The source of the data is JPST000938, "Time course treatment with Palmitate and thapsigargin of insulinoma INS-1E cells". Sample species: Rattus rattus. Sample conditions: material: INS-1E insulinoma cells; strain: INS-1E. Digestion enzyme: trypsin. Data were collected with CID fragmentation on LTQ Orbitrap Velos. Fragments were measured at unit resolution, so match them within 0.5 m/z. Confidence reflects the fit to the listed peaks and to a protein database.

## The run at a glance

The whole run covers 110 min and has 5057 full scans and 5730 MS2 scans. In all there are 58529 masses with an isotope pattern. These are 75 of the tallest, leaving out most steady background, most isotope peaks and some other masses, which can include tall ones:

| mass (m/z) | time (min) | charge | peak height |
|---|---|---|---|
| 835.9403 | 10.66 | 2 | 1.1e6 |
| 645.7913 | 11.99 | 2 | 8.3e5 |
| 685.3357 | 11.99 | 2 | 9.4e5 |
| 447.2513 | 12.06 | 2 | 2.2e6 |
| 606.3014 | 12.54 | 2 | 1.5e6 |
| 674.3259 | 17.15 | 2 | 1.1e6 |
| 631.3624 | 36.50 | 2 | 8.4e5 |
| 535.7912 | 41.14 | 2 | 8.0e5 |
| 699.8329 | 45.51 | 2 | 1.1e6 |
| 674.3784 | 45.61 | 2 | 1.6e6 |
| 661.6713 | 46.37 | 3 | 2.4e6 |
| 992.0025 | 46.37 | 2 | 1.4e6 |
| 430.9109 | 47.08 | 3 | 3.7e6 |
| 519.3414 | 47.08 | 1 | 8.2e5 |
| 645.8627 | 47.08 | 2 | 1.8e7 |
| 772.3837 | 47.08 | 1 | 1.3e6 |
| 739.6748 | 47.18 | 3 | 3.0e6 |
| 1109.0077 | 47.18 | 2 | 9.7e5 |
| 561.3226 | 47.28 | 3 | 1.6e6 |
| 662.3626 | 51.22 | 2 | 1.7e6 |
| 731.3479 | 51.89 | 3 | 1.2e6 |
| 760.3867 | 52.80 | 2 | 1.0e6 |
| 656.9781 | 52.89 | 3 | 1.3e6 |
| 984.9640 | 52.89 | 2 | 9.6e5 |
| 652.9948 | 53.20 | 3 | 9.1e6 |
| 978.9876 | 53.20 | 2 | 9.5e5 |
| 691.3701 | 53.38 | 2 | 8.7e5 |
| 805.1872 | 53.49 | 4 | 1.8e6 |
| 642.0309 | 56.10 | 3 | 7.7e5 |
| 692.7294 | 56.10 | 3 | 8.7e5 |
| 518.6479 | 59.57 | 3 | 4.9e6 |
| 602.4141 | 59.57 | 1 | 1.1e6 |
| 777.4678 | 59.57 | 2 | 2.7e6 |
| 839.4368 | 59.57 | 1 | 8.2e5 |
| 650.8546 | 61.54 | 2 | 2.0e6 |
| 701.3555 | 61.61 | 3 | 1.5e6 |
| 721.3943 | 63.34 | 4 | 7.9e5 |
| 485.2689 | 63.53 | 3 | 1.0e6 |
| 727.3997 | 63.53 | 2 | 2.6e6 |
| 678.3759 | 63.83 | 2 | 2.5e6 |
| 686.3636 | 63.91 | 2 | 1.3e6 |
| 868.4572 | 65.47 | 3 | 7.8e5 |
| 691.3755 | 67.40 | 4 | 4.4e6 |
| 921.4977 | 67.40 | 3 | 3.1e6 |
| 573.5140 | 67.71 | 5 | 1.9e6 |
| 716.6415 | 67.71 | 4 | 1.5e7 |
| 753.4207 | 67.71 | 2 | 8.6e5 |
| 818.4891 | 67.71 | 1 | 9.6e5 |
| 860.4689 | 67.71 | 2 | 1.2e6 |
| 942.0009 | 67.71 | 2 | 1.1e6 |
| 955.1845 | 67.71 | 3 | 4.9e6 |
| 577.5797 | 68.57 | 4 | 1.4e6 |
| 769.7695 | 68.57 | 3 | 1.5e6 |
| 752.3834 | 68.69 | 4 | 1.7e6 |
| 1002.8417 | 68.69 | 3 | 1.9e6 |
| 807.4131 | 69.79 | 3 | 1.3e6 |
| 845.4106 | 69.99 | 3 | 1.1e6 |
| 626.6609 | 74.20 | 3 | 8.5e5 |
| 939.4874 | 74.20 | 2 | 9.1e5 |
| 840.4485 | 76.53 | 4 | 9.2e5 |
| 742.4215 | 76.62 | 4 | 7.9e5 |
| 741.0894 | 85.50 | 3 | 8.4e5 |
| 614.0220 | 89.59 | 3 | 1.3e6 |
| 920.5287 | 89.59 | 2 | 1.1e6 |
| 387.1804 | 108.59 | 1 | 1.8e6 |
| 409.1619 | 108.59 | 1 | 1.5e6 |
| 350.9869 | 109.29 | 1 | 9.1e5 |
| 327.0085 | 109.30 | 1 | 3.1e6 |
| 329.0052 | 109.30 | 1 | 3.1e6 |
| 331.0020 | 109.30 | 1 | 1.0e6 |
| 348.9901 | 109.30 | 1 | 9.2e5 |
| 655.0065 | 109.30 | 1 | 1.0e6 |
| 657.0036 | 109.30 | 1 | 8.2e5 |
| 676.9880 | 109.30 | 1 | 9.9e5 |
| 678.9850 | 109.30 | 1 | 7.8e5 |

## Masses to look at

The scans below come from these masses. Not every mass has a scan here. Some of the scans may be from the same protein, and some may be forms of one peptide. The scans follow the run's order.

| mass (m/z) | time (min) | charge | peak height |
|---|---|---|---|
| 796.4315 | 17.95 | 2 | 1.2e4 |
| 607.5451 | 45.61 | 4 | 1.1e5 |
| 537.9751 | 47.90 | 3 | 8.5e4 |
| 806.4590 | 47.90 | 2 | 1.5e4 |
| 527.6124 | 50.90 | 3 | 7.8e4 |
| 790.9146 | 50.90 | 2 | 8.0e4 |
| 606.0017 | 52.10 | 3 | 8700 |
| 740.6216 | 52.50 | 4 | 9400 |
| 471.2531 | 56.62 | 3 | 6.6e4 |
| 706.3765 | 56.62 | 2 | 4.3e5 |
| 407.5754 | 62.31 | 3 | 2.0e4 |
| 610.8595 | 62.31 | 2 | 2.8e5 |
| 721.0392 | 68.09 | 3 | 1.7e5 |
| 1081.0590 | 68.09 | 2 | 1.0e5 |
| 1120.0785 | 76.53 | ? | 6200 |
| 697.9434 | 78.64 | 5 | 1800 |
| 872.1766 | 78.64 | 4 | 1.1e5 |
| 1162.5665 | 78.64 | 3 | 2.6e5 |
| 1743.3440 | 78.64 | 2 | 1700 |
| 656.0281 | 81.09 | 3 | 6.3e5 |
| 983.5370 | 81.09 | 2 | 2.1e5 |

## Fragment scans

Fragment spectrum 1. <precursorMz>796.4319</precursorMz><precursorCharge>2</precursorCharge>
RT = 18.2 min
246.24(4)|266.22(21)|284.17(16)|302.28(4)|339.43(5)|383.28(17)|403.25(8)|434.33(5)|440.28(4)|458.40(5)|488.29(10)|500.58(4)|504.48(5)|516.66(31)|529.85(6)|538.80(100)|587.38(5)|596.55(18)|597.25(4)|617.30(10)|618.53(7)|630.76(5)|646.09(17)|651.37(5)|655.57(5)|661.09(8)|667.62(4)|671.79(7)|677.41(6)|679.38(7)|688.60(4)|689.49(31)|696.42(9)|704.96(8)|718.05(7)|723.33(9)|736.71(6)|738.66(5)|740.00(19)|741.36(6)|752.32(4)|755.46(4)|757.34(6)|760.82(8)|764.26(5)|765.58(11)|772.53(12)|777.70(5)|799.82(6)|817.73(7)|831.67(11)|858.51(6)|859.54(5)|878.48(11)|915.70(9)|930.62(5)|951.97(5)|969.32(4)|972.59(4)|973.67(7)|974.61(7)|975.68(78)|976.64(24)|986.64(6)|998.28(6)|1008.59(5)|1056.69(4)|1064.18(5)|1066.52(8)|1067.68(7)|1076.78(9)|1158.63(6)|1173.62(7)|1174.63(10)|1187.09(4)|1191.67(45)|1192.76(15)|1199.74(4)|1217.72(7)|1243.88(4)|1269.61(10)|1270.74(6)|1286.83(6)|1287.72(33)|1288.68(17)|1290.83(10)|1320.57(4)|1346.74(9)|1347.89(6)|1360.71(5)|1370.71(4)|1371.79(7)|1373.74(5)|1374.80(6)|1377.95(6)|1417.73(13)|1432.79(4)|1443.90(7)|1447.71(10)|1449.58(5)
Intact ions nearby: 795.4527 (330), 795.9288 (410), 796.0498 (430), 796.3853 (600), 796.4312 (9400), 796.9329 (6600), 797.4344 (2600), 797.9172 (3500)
Ion assignments: 538.80 y7++ | 975.68 y6 | 1191.67 y8 | 689.49 y10++ | 976.64 y6 M+1 | 740.00 y11++ | 596.55 y8++ | 383.28 b4-H2O | 646.09 y9++ | 284.17 b3-H2O | 1192.76 y8 M+1 | 1417.73 b11 | 878.48 y5 | 488.29 a5 or y6++ | 1290.83 y9 | 617.30 b6 | 1174.63 y8-NH3 | 1346.74 b10 | 696.42 b7-H2O | 1076.78 y7 | 1217.72 b9 | 1173.62 y8-H2O | 1347.89 b10 M+1 | 1360.71 y10-NH3 | 1199.74 b9-H2O | 246.24 y2 | 302.28 b3
Potential peptides:
1. [+42.0106]-ATSVDTPAK[+304.2054]EAR 99%

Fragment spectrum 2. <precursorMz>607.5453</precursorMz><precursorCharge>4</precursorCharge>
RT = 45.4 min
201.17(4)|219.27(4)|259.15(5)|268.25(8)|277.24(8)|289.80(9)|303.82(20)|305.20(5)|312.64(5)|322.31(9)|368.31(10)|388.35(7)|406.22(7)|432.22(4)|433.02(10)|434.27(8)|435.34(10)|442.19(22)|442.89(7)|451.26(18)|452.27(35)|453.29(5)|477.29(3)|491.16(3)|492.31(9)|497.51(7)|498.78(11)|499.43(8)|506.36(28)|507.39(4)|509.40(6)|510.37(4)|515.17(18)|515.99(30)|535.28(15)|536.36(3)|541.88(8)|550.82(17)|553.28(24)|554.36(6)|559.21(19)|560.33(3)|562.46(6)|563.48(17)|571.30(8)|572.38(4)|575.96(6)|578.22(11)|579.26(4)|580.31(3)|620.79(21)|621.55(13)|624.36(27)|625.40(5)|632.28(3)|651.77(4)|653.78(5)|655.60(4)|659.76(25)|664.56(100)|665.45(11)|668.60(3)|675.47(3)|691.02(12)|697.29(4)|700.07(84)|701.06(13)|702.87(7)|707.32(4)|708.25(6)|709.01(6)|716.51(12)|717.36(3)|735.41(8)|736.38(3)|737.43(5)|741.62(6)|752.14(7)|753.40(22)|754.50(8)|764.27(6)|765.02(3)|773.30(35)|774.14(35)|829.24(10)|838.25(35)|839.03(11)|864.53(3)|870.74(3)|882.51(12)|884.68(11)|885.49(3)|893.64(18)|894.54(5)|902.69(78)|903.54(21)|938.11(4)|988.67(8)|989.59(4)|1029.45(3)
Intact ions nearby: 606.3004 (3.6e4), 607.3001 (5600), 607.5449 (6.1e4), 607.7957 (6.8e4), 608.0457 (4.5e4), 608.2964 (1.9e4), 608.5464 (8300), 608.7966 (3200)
Ion assignments: nothing assigned
Potential peptides: none found

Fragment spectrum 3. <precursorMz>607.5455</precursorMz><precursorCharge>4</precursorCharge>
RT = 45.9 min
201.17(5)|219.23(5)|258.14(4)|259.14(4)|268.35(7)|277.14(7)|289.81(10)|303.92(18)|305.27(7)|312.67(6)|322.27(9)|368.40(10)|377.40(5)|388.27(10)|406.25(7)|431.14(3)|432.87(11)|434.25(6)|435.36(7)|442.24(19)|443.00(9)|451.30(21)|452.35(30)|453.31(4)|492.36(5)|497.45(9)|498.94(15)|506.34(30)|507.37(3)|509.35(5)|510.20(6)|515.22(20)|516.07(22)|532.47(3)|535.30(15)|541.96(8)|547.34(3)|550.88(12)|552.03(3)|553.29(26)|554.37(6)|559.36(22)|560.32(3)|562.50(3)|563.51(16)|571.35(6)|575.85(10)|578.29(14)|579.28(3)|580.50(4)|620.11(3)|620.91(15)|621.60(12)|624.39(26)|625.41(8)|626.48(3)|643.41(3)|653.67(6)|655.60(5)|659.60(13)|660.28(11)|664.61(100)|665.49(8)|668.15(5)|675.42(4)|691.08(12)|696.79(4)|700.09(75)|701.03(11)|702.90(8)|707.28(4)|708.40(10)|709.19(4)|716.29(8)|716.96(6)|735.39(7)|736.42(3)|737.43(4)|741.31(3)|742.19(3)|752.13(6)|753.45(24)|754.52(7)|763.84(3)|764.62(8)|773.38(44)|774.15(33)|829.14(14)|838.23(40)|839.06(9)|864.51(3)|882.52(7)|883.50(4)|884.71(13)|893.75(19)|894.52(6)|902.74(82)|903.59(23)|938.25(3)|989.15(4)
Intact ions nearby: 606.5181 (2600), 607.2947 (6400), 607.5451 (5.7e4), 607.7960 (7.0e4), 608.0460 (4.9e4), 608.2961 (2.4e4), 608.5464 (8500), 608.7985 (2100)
Ion assignments: nothing assigned
Potential peptides: not identified

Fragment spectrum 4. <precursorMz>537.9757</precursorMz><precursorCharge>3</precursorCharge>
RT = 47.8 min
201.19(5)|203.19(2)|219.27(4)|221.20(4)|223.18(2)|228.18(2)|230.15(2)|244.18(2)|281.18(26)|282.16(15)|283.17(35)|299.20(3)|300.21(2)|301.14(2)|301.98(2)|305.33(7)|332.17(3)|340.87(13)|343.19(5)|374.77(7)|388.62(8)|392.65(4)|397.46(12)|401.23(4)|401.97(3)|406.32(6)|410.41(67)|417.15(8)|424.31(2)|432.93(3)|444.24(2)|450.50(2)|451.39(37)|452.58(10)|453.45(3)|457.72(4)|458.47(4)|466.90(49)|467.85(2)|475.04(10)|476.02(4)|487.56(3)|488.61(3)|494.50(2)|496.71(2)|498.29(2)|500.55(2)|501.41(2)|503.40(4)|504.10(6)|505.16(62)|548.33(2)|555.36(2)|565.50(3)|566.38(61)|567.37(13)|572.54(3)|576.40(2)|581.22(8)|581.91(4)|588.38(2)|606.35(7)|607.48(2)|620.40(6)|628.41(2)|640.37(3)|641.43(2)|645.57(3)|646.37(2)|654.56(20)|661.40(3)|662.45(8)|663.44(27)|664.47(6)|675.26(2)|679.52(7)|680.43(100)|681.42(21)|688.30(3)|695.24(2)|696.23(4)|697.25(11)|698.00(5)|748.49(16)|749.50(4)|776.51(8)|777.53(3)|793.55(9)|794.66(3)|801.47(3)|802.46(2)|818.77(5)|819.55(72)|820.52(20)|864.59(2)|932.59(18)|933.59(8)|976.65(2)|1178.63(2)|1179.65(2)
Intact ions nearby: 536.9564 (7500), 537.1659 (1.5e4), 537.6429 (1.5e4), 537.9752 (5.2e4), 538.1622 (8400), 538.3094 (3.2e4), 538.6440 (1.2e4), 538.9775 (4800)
Ion assignments: 680.43 y3 | 819.55 b5 | 410.41 b5++ | 566.38 y2 | 466.90 b6++ | 451.39 y1 | 663.44 y3-NH3 | 681.42 y3 M+1 | 820.52 b5 M+1 | 932.59 b6 | 748.49 b4 | 567.37 y2 M+1 | 340.87 y3++ | 397.46 y4++ | 452.58 y1 M+1 | 793.55 y4 | 662.45 y3-H2O | 933.59 b6 M+1 | 374.77 b4++ | 664.47 y3-NH3 M+1 | 620.40 b3 | 749.50 b4 M+1 | 432.93 y5++ | 794.66 y4 M+1 | 801.47 b5-H2O | 864.59 y5
Potential peptides:
1. [+304.2054]-SLDQAINDK[+304.2054] 99%

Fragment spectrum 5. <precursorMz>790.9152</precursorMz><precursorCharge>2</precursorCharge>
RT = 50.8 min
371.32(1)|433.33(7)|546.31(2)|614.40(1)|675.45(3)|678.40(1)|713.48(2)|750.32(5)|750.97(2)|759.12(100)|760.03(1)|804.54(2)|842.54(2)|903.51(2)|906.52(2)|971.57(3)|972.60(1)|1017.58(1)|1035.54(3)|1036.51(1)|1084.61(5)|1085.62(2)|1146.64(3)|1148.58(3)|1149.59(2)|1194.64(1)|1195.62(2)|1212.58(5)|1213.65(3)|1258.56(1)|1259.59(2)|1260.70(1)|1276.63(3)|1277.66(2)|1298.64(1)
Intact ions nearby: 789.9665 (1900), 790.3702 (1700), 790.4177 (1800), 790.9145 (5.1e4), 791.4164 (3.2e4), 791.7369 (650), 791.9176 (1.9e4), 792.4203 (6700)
Ion assignments: 433.33 b1 | 1148.58 y9 | 1035.54 y8 | 1146.64 b7 | 675.45 b3 | 903.51 b5 | 1149.59 y9 M+1 | 1036.51 y8 M+1
Potential peptides:
1. [+304.2054]-QIEEVNELM[+15.9949]R 99%

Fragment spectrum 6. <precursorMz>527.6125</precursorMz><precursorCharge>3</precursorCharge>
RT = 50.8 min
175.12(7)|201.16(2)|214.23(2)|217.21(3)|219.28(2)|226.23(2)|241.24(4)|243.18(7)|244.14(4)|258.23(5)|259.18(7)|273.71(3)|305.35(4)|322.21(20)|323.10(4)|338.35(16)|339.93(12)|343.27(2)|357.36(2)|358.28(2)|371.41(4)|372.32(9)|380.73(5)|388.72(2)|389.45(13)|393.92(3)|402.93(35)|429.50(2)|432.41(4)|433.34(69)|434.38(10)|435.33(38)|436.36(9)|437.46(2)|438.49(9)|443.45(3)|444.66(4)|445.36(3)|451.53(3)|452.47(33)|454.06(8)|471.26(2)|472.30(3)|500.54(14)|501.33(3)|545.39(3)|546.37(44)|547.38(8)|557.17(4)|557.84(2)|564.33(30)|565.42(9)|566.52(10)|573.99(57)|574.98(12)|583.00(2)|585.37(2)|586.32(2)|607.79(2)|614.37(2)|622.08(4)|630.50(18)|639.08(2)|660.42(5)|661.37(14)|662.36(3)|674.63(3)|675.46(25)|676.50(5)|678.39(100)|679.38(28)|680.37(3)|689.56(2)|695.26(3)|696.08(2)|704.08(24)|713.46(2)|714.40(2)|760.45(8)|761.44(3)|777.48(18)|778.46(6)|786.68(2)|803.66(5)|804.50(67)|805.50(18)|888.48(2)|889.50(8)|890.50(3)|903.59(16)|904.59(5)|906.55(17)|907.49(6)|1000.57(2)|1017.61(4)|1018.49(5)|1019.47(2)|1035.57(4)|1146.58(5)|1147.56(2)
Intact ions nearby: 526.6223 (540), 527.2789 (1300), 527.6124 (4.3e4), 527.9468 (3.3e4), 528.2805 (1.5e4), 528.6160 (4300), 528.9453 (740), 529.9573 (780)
Same neutral mass as scan 5, at another charge and at about the same time. Recurring here: scan 5's b1, b3, b5, b7 and y8.
Ion assignments: 678.39 y5 | 433.34 b1 | 804.50 b4 | 573.99 b7++ | 546.37 b2 | 435.33 y3 | 402.93 b4++ | 452.47 b5++ | 564.33 y4 | 679.38 y5 M+1 | 675.46 b3 | 704.08 b9++ | 322.21 y2 | 805.50 b4 M+1 | 630.50 b8++ | 777.48 y6 | 906.55 y7 | 338.35 b3++ | 903.59 b5 | 661.37 y5-NH3 | 500.54 b6-H2O++ | 389.45 y6++ | 339.93 y5++ | 434.38 b1 M+1 | 565.42 y4 M+1 | 436.36 y3 M+1 | 889.50 y7-NH3 | 175.12 y1 | 778.46 y6 M+1 | 907.49 y7 M+1 | 660.42 y5-H2O | 676.50 b3 M+1 | 904.59 b5 M+1 | 1146.58 b7 | 1035.57 y8 | 1017.61 b6 | 662.36 y5-NH3 M+1 | 890.50 y7-NH3 M+1 | 1147.56 b7 M+1
Potential peptides:
1. [+304.2054]-QIEEVNELM[+15.9949]R 99%

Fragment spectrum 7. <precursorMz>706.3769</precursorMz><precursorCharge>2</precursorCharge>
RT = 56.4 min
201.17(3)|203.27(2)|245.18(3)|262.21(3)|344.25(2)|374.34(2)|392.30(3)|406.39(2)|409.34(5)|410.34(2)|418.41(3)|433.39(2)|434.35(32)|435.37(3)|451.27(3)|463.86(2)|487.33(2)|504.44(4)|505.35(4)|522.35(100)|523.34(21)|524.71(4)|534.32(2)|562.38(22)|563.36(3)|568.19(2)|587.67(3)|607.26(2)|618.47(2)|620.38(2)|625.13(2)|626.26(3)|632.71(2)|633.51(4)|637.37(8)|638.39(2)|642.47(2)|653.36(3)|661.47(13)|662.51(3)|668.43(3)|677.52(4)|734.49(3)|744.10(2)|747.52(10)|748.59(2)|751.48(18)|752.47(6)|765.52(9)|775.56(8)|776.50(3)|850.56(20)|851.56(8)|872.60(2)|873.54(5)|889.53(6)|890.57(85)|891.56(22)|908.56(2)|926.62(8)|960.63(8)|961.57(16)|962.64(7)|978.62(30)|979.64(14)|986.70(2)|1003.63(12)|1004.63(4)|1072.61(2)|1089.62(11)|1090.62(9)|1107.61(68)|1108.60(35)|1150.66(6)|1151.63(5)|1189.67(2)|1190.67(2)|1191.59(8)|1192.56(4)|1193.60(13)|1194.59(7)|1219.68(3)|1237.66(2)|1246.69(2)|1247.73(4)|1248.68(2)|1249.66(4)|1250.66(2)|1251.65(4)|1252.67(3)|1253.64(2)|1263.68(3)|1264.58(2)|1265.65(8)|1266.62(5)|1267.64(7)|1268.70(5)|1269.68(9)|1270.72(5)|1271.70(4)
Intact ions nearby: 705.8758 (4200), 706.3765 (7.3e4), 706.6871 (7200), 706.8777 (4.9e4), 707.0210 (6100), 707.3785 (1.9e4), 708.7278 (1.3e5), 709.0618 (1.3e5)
Ion assignments: 522.35 y4 | 890.57 b5 | 434.35 b1 | 978.62 y8 | 891.56 b5 M+1 | 562.38 b2 | 523.34 y4 M+1 | 850.56 y7 | 751.48 y6 | 961.57 y8-NH3 | 979.64 y8 M+1 | 661.47 b3 | 1003.63 b6 | 747.52 a4 | 960.63 y8-H2O | 851.56 y7 M+1 | 775.56 b4 | 637.37 y5 | 962.64 y8-NH3 M+1 | 1150.66 b7 | 752.47 y6 M+1 | 873.54 b5-NH3 | 1151.63 b7 M+1 | 409.34 y3 | 1004.63 b6 M+1 | 633.51 a3 | 505.35 y4-NH3 | 504.44 y4-H2O | 435.37 b1 M+1 | 392.30 y3-NH3 | 245.18 y2-NH3 | 776.50 b4 M+1 | 563.36 b2 M+1 | 734.49 y6-NH3 | 1219.68 b8-H2O | 262.21 y2 | 662.51 b3 M+1 | 1237.66 b8 | 872.60 b5-H2O | 534.32 a2 | 620.38 y5-NH3 | 986.70 b6-NH3 | 638.39 y5 M+1 | 406.39 a1
Potential peptides:
1. [+304.2054]-EQVNDLFSR 99%

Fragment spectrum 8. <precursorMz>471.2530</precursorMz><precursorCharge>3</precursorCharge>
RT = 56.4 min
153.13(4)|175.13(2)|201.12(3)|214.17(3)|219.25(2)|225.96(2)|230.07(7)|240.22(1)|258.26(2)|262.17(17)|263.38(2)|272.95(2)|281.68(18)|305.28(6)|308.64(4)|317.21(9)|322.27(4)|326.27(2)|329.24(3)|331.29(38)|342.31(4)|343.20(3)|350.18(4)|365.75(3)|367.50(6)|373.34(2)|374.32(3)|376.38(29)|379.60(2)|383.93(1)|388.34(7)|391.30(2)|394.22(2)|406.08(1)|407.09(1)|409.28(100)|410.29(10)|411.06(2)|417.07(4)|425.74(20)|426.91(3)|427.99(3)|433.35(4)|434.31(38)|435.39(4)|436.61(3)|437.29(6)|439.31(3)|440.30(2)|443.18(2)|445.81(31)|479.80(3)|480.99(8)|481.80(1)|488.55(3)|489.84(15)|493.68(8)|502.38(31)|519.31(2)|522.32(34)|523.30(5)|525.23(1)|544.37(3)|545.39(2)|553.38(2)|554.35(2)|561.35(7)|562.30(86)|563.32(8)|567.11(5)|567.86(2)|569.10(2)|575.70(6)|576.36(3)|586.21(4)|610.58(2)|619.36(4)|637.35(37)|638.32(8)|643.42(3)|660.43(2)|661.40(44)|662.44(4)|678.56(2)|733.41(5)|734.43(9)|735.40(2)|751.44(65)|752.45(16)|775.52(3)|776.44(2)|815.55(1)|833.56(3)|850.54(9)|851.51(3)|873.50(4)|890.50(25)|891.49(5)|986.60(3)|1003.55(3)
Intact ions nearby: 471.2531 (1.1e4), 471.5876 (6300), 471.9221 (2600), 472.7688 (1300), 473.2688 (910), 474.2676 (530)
Same neutral mass as scan 7, in a different charge state and at about the same time. Shared peaks include that scan's b5, b6, y2, y3, y4, y5, y6 and y7.
Ion assignments: 409.28 y3 | 562.30 b2 | 751.44 y6 | 661.40 b3 | 434.31 b1 | 331.29 b3++ | 637.35 y5 | 522.32 y4 | 445.81 b5++ | 502.38 b6++ | 376.38 y6++ | 890.50 b5 | 425.74 y7++ | 281.68 b2++ | 262.17 y2 | 752.45 y6 M+1 | 489.84 y8++ | 410.29 y3 M+1 | 850.54 y7 | 734.43 y6-NH3 | 480.99 y8-H2O++ | 563.32 b2 M+1 | 638.32 y5 M+1 | 891.49 b5 M+1 | 523.30 y4 M+1 | 435.39 b1 M+1 | 662.44 b3 M+1 | 1003.55 b6 | 851.51 y7 M+1 | 775.52 b4 | 544.37 b2-H2O | 643.42 b3-H2O | 175.13 y1 | 735.40 y6-NH3 M+1 | 776.44 b4 M+1
Potential peptides:
1. [+304.2054]-EQVNDLFSR 99%

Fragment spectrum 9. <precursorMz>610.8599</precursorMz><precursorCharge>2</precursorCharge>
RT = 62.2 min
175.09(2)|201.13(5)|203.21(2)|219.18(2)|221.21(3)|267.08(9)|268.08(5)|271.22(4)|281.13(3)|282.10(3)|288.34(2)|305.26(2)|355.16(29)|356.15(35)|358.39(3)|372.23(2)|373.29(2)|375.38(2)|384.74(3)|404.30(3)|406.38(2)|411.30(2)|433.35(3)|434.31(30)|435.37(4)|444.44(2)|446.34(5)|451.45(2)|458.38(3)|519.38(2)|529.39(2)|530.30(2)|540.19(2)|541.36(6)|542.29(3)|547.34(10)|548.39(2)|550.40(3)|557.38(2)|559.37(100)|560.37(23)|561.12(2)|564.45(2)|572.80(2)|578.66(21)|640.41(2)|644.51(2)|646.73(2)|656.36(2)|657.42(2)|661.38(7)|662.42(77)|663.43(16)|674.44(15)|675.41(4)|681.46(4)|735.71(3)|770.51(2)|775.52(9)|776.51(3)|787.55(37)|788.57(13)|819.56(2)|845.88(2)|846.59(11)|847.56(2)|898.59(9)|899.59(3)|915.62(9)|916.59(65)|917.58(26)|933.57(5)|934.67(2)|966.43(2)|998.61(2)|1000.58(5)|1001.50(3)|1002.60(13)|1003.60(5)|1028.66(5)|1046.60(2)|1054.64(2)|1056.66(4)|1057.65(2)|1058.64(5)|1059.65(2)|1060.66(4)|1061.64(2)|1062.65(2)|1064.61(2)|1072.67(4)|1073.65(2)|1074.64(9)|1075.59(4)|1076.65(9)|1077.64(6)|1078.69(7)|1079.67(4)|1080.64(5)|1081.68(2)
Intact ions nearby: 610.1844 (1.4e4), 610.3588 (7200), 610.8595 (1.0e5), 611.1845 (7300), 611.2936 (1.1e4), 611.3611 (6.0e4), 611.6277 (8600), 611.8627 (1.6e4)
Ion assignments: 559.37 y5 | 662.42 b3 | 787.55 y7 | 434.31 b1 | 560.37 y5 M+1 | 663.43 b3 M+1 | 674.44 y6 | 788.57 y7 M+1 | 846.59 b5 | 547.34 b2 | 915.62 b6-H2O | 775.52 b4 | 541.36 y5-H2O | 446.34 y4 | 933.57 b6 | 1028.66 b7-H2O | 675.41 y6 M+1 | 435.37 b1 M+1 | 776.51 b4 M+1 | 375.38 y3 | 519.38 a2 | 529.39 b2-H2O | 1046.60 b7 | 847.56 b5 M+1 | 548.39 b2 M+1 | 175.09 y1 | 934.67 b6 M+1
Potential peptides:
1. [+304.2054]-ELDLASLR 99%

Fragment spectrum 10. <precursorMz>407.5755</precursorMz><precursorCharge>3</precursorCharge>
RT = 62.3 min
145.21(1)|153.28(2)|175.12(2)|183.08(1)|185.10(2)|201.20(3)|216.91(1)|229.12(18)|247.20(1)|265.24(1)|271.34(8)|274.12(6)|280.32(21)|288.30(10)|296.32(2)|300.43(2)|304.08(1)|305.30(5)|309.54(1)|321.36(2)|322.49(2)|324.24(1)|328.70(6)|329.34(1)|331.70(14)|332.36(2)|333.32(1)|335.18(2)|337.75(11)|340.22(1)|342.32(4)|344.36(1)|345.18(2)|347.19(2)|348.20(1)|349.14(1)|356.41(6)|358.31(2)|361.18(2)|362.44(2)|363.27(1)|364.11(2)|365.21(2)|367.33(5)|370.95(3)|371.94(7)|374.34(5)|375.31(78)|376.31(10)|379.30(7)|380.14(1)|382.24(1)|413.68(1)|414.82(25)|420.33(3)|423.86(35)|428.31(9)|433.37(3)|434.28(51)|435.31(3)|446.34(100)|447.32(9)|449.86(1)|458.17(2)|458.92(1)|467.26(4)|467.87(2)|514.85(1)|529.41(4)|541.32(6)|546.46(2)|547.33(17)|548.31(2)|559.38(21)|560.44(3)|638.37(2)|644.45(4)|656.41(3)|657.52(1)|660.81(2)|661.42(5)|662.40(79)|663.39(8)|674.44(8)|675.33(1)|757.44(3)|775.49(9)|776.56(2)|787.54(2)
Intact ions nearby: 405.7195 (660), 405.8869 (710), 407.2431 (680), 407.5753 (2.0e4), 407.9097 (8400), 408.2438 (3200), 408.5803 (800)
Same neutral mass as scan 9, in a different charge state and at about the same time. The peaks in common include that scan's b1, b2, b3, b4, y3, y4, y5 and y6.
Ion assignments: 446.34 y4 | 662.40 b3 | 375.31 y3 | 434.28 b1 | 423.86 b5++ | 414.82 b5-H2O++ | 280.32 y5++ | 559.38 y5 | 547.33 b2 | 331.70 b3++ | 337.75 y6++ | 376.31 y3 M+1 | 288.30 y2 | 447.32 y4 M+1 | 428.31 y4-H2O | 775.49 b4 | 663.39 b3 M+1 | 674.44 y6 | 379.30 b4-H2O++ | 529.41 b2-H2O | 644.45 b3-H2O | 467.26 b6++ | 435.31 b1 M+1 | 757.44 b4-H2O | 656.41 y6-H2O | 560.44 y5 M+1 | 776.56 b4 M+1 | 548.31 b2 M+1 | 657.52 y6-H2O M+1 | 675.33 y6 M+1
Potential peptides:
1. [+304.2054]-ELDLASLR 99%

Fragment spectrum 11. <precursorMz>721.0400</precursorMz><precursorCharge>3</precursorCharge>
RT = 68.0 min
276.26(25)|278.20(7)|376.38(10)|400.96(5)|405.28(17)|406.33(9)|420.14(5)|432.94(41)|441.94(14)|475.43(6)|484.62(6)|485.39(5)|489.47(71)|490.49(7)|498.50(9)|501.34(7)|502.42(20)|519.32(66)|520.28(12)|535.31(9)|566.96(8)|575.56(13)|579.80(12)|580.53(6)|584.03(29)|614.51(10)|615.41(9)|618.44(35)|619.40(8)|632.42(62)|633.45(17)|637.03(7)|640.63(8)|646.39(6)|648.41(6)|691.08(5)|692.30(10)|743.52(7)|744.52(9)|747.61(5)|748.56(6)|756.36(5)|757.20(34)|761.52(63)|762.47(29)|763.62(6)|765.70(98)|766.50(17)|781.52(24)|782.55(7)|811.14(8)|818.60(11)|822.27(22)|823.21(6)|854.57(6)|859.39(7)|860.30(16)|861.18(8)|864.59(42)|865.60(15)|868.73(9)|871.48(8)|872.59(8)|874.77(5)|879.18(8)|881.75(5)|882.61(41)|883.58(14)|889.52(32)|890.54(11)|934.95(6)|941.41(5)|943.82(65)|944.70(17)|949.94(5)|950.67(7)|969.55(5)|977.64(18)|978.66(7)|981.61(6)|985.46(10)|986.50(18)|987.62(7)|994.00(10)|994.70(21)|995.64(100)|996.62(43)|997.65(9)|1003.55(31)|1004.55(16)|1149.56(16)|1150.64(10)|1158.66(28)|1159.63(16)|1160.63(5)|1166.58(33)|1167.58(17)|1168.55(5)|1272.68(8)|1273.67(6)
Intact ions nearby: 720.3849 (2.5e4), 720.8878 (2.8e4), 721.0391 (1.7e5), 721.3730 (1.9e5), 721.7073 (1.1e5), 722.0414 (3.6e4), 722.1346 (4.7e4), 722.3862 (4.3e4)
Ion assignments: 995.64 b6 | 765.70 b10++ | 489.47 b2 | 519.32 y4 | 943.82 b13++ | 761.52 y6 | 632.42 y5 | 996.62 b6 M+1 | 864.59 b5-H2O | 882.61 b5 | 618.44 b3 | 1166.58 y9 | 889.52 y7 | 1003.55 y8 | 762.47 y6 M+1 | 584.03 y9++ | 1158.66 b7 | 276.26 y2 | 781.52 b4 | 822.27 b11++ | 502.42 y8++ | 977.64 b6-H2O | 986.50 y8-NH3 | 633.45 y5 M+1 | 1167.58 y9 M+1 | 405.28 y3 | 1149.56 y9-NH3 | 1159.63 b7 M+1 | 1004.55 y8 M+1 | 865.60 b5-H2O M+1 | 883.58 b5 M+1 | 520.28 y4 M+1 | 579.80 b7++ | 890.54 y7 M+1 | 376.38 b1 | 994.00 b14++ | 1150.64 y9-NH3 M+1 | 640.63 y10++ | 1272.68 b8 | 619.40 b3 M+1 | 879.18 b12++ | 871.48 y7-H2O | 978.66 b6-H2O M+1 | 743.52 y6-H2O | 501.34 y4-H2O | 637.03 b8++ | 987.62 y8-NH3 M+1 | 490.49 b2 M+1 | 782.55 b4 M+1 | 854.57 a5 | 1273.67 b8 M+1 | 691.08 y11++
Potential peptides:
1. [+304.2054]-ALEYTIYNQELNETR 99%

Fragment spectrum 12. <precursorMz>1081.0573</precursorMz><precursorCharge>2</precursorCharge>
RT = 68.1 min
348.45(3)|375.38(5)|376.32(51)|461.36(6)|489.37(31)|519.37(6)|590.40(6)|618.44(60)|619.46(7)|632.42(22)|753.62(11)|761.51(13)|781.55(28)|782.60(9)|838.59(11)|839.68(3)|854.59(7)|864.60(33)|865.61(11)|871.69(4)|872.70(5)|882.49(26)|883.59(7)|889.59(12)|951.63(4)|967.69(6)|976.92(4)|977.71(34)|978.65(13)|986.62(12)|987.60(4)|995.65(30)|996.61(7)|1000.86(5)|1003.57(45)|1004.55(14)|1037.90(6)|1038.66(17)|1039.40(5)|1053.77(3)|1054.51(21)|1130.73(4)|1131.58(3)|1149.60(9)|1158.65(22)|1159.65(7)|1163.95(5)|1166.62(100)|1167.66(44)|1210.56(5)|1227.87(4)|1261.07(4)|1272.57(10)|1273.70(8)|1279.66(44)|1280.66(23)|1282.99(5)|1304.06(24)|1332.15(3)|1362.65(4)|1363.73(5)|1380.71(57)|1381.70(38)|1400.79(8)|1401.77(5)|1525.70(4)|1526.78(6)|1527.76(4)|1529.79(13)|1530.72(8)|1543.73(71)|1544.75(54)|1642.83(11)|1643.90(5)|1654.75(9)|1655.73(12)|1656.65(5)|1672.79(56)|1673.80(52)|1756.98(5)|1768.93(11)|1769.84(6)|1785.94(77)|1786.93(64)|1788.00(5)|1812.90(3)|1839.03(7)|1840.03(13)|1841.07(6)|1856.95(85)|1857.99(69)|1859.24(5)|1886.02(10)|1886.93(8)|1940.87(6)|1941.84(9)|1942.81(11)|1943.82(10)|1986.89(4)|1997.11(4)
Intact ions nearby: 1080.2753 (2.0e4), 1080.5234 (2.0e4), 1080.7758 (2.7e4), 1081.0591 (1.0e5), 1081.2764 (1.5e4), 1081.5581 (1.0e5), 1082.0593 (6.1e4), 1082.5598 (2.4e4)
The same neutral mass as scan 11, in a different charge state and at about the same time. Recurring here: that scan's b7, b8, y4, y5, y6, y7, y8 and y9.
Ion assignments: 1166.62 y9 | 1785.94 y14 | 1543.73 y12 | 1786.93 y14 M+1 | 618.44 b3 | 1380.71 y11 | 1672.79 y13 | 1544.75 y12 M+1 | 1673.80 y13 M+1 | 376.32 b1 | 1003.57 y8 | 1167.66 y9 M+1 | 1279.66 y10 | 1381.70 y11 M+1 | 864.60 b5-H2O | 489.37 b2 | 995.65 b6 | 781.55 b4 | 882.49 b5 | 1280.66 y10 M+1 | 1158.65 b7 | 632.42 y5 | 1004.55 y8 M+1 | 761.51 y6 | 1529.79 b10 | 889.59 y7 | 1655.73 y13-NH3 | 753.62 a4 | 1642.83 b11 | 1768.93 y14-NH3 | 865.61 b5-H2O M+1 | 1886.02 b13 | 1272.57 b8 | 1654.75 y13-H2O | 1149.60 y9-NH3 | 782.60 b4 M+1 | 1886.93 b13 M+1 | 1400.79 b9 | 1530.72 b10 M+1 | 1273.70 b8 M+1 | 1159.65 b7 M+1 | 619.46 b3 M+1 | 996.61 b6 M+1 | 883.59 b5 M+1 | 854.59 a5 | 461.36 a2 | 1526.78 y12-NH3 | 519.37 y4 | 590.40 a3 | 967.69 a6 | 1769.84 y14-NH3 M+1 | 1756.98 b12 | 1656.65 y13-NH3 M+1 | 1643.90 b11 M+1 | 1401.77 b9 M+1 | 1363.73 y11-NH3 | 1362.65 y11-H2O | 1525.70 y12-H2O | 1130.73 a7 | 1527.76 y12-NH3 M+1 | 348.45 a1
Potential peptides:
1. [+304.2054]-ALEYTIYNQELNETR 99%

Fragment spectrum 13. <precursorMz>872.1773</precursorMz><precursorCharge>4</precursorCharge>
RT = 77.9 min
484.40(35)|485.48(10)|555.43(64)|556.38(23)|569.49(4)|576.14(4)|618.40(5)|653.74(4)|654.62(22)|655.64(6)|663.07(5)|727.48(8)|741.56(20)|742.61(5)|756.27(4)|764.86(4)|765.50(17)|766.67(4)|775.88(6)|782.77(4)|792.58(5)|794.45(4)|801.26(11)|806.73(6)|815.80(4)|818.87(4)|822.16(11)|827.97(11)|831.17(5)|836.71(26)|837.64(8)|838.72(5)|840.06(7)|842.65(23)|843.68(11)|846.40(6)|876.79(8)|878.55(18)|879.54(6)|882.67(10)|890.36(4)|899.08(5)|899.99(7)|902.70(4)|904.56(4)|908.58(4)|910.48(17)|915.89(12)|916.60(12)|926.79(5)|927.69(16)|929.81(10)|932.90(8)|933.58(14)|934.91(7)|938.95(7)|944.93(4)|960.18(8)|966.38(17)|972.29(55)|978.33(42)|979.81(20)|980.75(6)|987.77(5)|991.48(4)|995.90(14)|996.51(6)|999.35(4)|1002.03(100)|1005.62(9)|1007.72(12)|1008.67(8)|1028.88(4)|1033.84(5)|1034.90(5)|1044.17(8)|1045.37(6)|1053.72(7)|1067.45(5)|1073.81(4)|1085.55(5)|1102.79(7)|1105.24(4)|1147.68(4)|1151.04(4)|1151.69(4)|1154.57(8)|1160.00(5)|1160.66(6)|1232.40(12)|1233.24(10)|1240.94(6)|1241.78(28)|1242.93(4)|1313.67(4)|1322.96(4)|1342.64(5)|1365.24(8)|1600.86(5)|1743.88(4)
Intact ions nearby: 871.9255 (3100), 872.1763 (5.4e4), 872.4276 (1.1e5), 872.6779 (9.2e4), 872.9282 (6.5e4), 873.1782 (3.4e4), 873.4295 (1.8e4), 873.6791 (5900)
Ion assignments: 555.43 y5 | 484.40 y4 | 1241.78 b8 | 836.71 b12++ | 556.38 y5 M+1 | 842.65 y8 | 654.62 y6 | 741.56 y7 | 979.81 b15++ | 878.55 b5 | 765.50 b4 | 1232.40 b19-H2O++ | 1007.72 b6 | 843.68 y8 M+1 | 485.48 y4 M+1 | 1005.62 y9 | 1008.67 b6 M+1 | 1154.57 b7 | 1044.17 b16-H2O++ | 1102.79 b17++ | 655.64 y6 M+1 | 879.54 b5 M+1 | 742.61 y7 M+1 | 618.40 b3 | 1600.86 b11 | 1151.69 y10-NH3 | 1242.93 b8 M+1 | 1743.88 y15 | 766.67 b4 M+1
Potential peptides:
1. [+304.2054]-NQAFIEM[+15.9949]STEEAANTM[+15.9949]VNYYTSVAPVLR 99%

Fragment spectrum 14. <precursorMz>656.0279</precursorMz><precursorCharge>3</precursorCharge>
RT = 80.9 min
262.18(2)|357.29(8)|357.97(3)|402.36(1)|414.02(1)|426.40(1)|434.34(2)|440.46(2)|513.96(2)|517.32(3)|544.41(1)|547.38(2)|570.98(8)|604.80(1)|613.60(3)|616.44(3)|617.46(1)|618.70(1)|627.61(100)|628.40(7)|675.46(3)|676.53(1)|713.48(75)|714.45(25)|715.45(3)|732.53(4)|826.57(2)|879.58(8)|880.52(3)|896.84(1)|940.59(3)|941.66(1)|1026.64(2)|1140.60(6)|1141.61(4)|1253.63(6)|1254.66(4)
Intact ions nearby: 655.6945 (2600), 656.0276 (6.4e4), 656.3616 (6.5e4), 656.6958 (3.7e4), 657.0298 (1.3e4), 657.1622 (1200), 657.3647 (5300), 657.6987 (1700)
Ion assignments: 627.61 b8++ | 713.48 y6 | 357.29 y6++ | 570.98 b7++ | 879.58 b5 | 1140.60 b7 | 1253.63 b8 | 1141.61 b7 M+1 | 732.53 b4 | 1254.66 b8 M+1 | 517.32 y4 | 616.44 y5 | 675.46 b3 | 880.52 b5 M+1 | 940.59 y8 | 513.96 b6++ | 826.57 y7 | 547.38 b2 | 434.34 b1 | 1026.64 b6 | 402.36 y3 | 941.66 y8 M+1 | 617.46 y5 M+1 | 676.53 b3 M+1
Potential peptides:
1. [+304.2054]-EIQGFFNIPVDNLR 99%

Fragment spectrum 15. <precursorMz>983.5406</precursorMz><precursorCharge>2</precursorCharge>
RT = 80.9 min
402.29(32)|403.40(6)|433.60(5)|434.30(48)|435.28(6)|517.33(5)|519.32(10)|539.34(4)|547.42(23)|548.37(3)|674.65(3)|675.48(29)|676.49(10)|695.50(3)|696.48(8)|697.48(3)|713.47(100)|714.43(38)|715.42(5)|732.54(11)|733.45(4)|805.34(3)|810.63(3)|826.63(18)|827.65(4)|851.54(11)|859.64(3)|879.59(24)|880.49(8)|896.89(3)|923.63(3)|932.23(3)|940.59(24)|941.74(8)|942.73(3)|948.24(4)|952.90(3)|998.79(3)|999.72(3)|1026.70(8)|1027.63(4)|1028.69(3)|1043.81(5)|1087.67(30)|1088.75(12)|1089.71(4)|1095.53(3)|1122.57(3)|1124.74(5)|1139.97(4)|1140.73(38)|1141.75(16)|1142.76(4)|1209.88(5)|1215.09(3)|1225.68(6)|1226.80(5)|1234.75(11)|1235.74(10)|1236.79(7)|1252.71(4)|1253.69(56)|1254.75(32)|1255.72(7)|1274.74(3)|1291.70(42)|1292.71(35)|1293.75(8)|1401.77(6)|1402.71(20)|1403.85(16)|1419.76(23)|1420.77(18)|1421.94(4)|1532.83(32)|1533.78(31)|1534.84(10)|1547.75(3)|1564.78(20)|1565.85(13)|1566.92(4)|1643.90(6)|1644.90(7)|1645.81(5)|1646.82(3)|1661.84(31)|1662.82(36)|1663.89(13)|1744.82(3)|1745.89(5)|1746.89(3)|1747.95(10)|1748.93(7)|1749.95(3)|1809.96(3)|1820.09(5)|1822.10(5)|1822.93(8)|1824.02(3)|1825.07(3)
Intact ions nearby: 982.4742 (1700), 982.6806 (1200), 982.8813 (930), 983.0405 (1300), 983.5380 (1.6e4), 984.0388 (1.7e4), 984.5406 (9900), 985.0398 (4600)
The same neutral mass as scan 14, in a different charge state and at about the same time. The peaks in common include scan 14's b6, b7, b8, y3, y4, y6, y7 and y8.
Ion assignments: 713.47 y6 | 1253.69 b8 | 434.30 b1 | 1291.70 y11 | 1140.73 b7 | 714.43 y6 M+1 | 1292.71 y11 M+1 | 1254.75 b8 M+1 | 402.29 y3 | 1532.83 y13 | 1533.78 y13 M+1 | 1087.67 y9 | 675.48 b3 | 940.59 y8 | 879.59 b5 | 547.42 b2 | 1419.76 y12 | 1564.78 b11 | 1402.71 y12-NH3 | 1420.77 y12 M+1 | 826.63 y7 | 1141.75 b7 M+1 | 1403.85 y12-NH3 M+1 | 1565.85 b11 M+1 | 1088.75 y9 M+1 | 732.54 b4 | 851.54 a5 | 1234.75 y10 | 676.49 b3 M+1 | 519.32 a2 | 880.49 b5 M+1 | 1026.70 b6 | 696.48 y6-NH3 | 941.74 y8 M+1 | 435.28 b1 M+1 | 1401.77 y12-H2O | 403.40 y3 M+1 | 517.33 y4 | 1027.63 b6 M+1 | 827.65 y7 M+1 | 733.45 b4 M+1 | 1122.57 b7-H2O | 1274.74 y11-NH3 | 923.63 y8-NH3 | 697.48 y6-NH3 M+1 | 548.37 b2 M+1 | 695.50 y6-H2O
Potential peptides:
1. [+304.2054]-EIQGFFNIPVDNLR 99%

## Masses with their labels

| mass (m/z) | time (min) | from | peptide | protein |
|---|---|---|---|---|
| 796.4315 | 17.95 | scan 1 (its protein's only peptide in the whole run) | [+42.0106]-ATSVDTPAK[+304.2054]EAR | Krr1 (rests on one peptide) |
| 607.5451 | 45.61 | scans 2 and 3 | unknown | - |
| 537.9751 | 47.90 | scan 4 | [+304.2054]-SLDQAINDK[+304.2054] | Smc3 |
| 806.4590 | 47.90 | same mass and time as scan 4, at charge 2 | [+304.2054]-SLDQAINDK[+304.2054] | Smc3 |
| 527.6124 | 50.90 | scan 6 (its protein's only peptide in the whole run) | [+304.2054]-QIEEVNELM[+15.9949]R | Dnajc2 (rests on one peptide) |
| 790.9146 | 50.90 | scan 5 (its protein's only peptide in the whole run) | [+304.2054]-QIEEVNELM[+15.9949]R | Dnajc2 (rests on one peptide) |
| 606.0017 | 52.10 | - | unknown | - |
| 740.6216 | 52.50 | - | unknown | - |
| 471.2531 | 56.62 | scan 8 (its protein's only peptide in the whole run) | [+304.2054]-EQVNDLFSR | Gtf2i (rests on one peptide) |
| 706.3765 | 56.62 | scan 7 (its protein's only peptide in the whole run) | [+304.2054]-EQVNDLFSR | Gtf2i (rests on one peptide) |
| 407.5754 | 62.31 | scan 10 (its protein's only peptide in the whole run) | [+304.2054]-ELDLASLR | Rdh14 (rests on one peptide) |
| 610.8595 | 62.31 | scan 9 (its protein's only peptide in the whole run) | [+304.2054]-ELDLASLR | Rdh14 (rests on one peptide) |
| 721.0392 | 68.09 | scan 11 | [+304.2054]-ALEYTIYNQELNETR | Smc3 |
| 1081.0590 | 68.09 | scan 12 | [+304.2054]-ALEYTIYNQELNETR | Smc3 |
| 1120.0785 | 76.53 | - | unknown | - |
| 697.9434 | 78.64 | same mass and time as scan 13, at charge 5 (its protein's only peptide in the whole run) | [+304.2054]-NQAFIEM[+15.9949]STEEAANTM[+15.9949]VNYYTSVAPVLR | Ptbp1 (rests on one peptide) |
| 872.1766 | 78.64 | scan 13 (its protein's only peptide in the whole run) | [+304.2054]-NQAFIEM[+15.9949]STEEAANTM[+15.9949]VNYYTSVAPVLR | Ptbp1 (rests on one peptide) |
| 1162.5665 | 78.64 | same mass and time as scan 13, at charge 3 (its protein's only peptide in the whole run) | [+304.2054]-NQAFIEM[+15.9949]STEEAANTM[+15.9949]VNYYTSVAPVLR | Ptbp1 (rests on one peptide) |
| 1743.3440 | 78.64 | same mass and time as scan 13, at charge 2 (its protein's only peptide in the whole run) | [+304.2054]-NQAFIEM[+15.9949]STEEAANTM[+15.9949]VNYYTSVAPVLR | Ptbp1 (rests on one peptide) |
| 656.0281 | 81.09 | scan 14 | [+304.2054]-EIQGFFNIPVDNLR | Prpsap2 |
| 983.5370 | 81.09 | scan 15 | [+304.2054]-EIQGFFNIPVDNLR | Prpsap2 |

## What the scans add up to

- Scans 4, 11 and 12: 2 peptides of Structural maintenance of chromosomes protein 3 (Smc3, P97690, Rattus norvegicus). These scans cover residues 222-236 and 401-409 of its 1191 residues.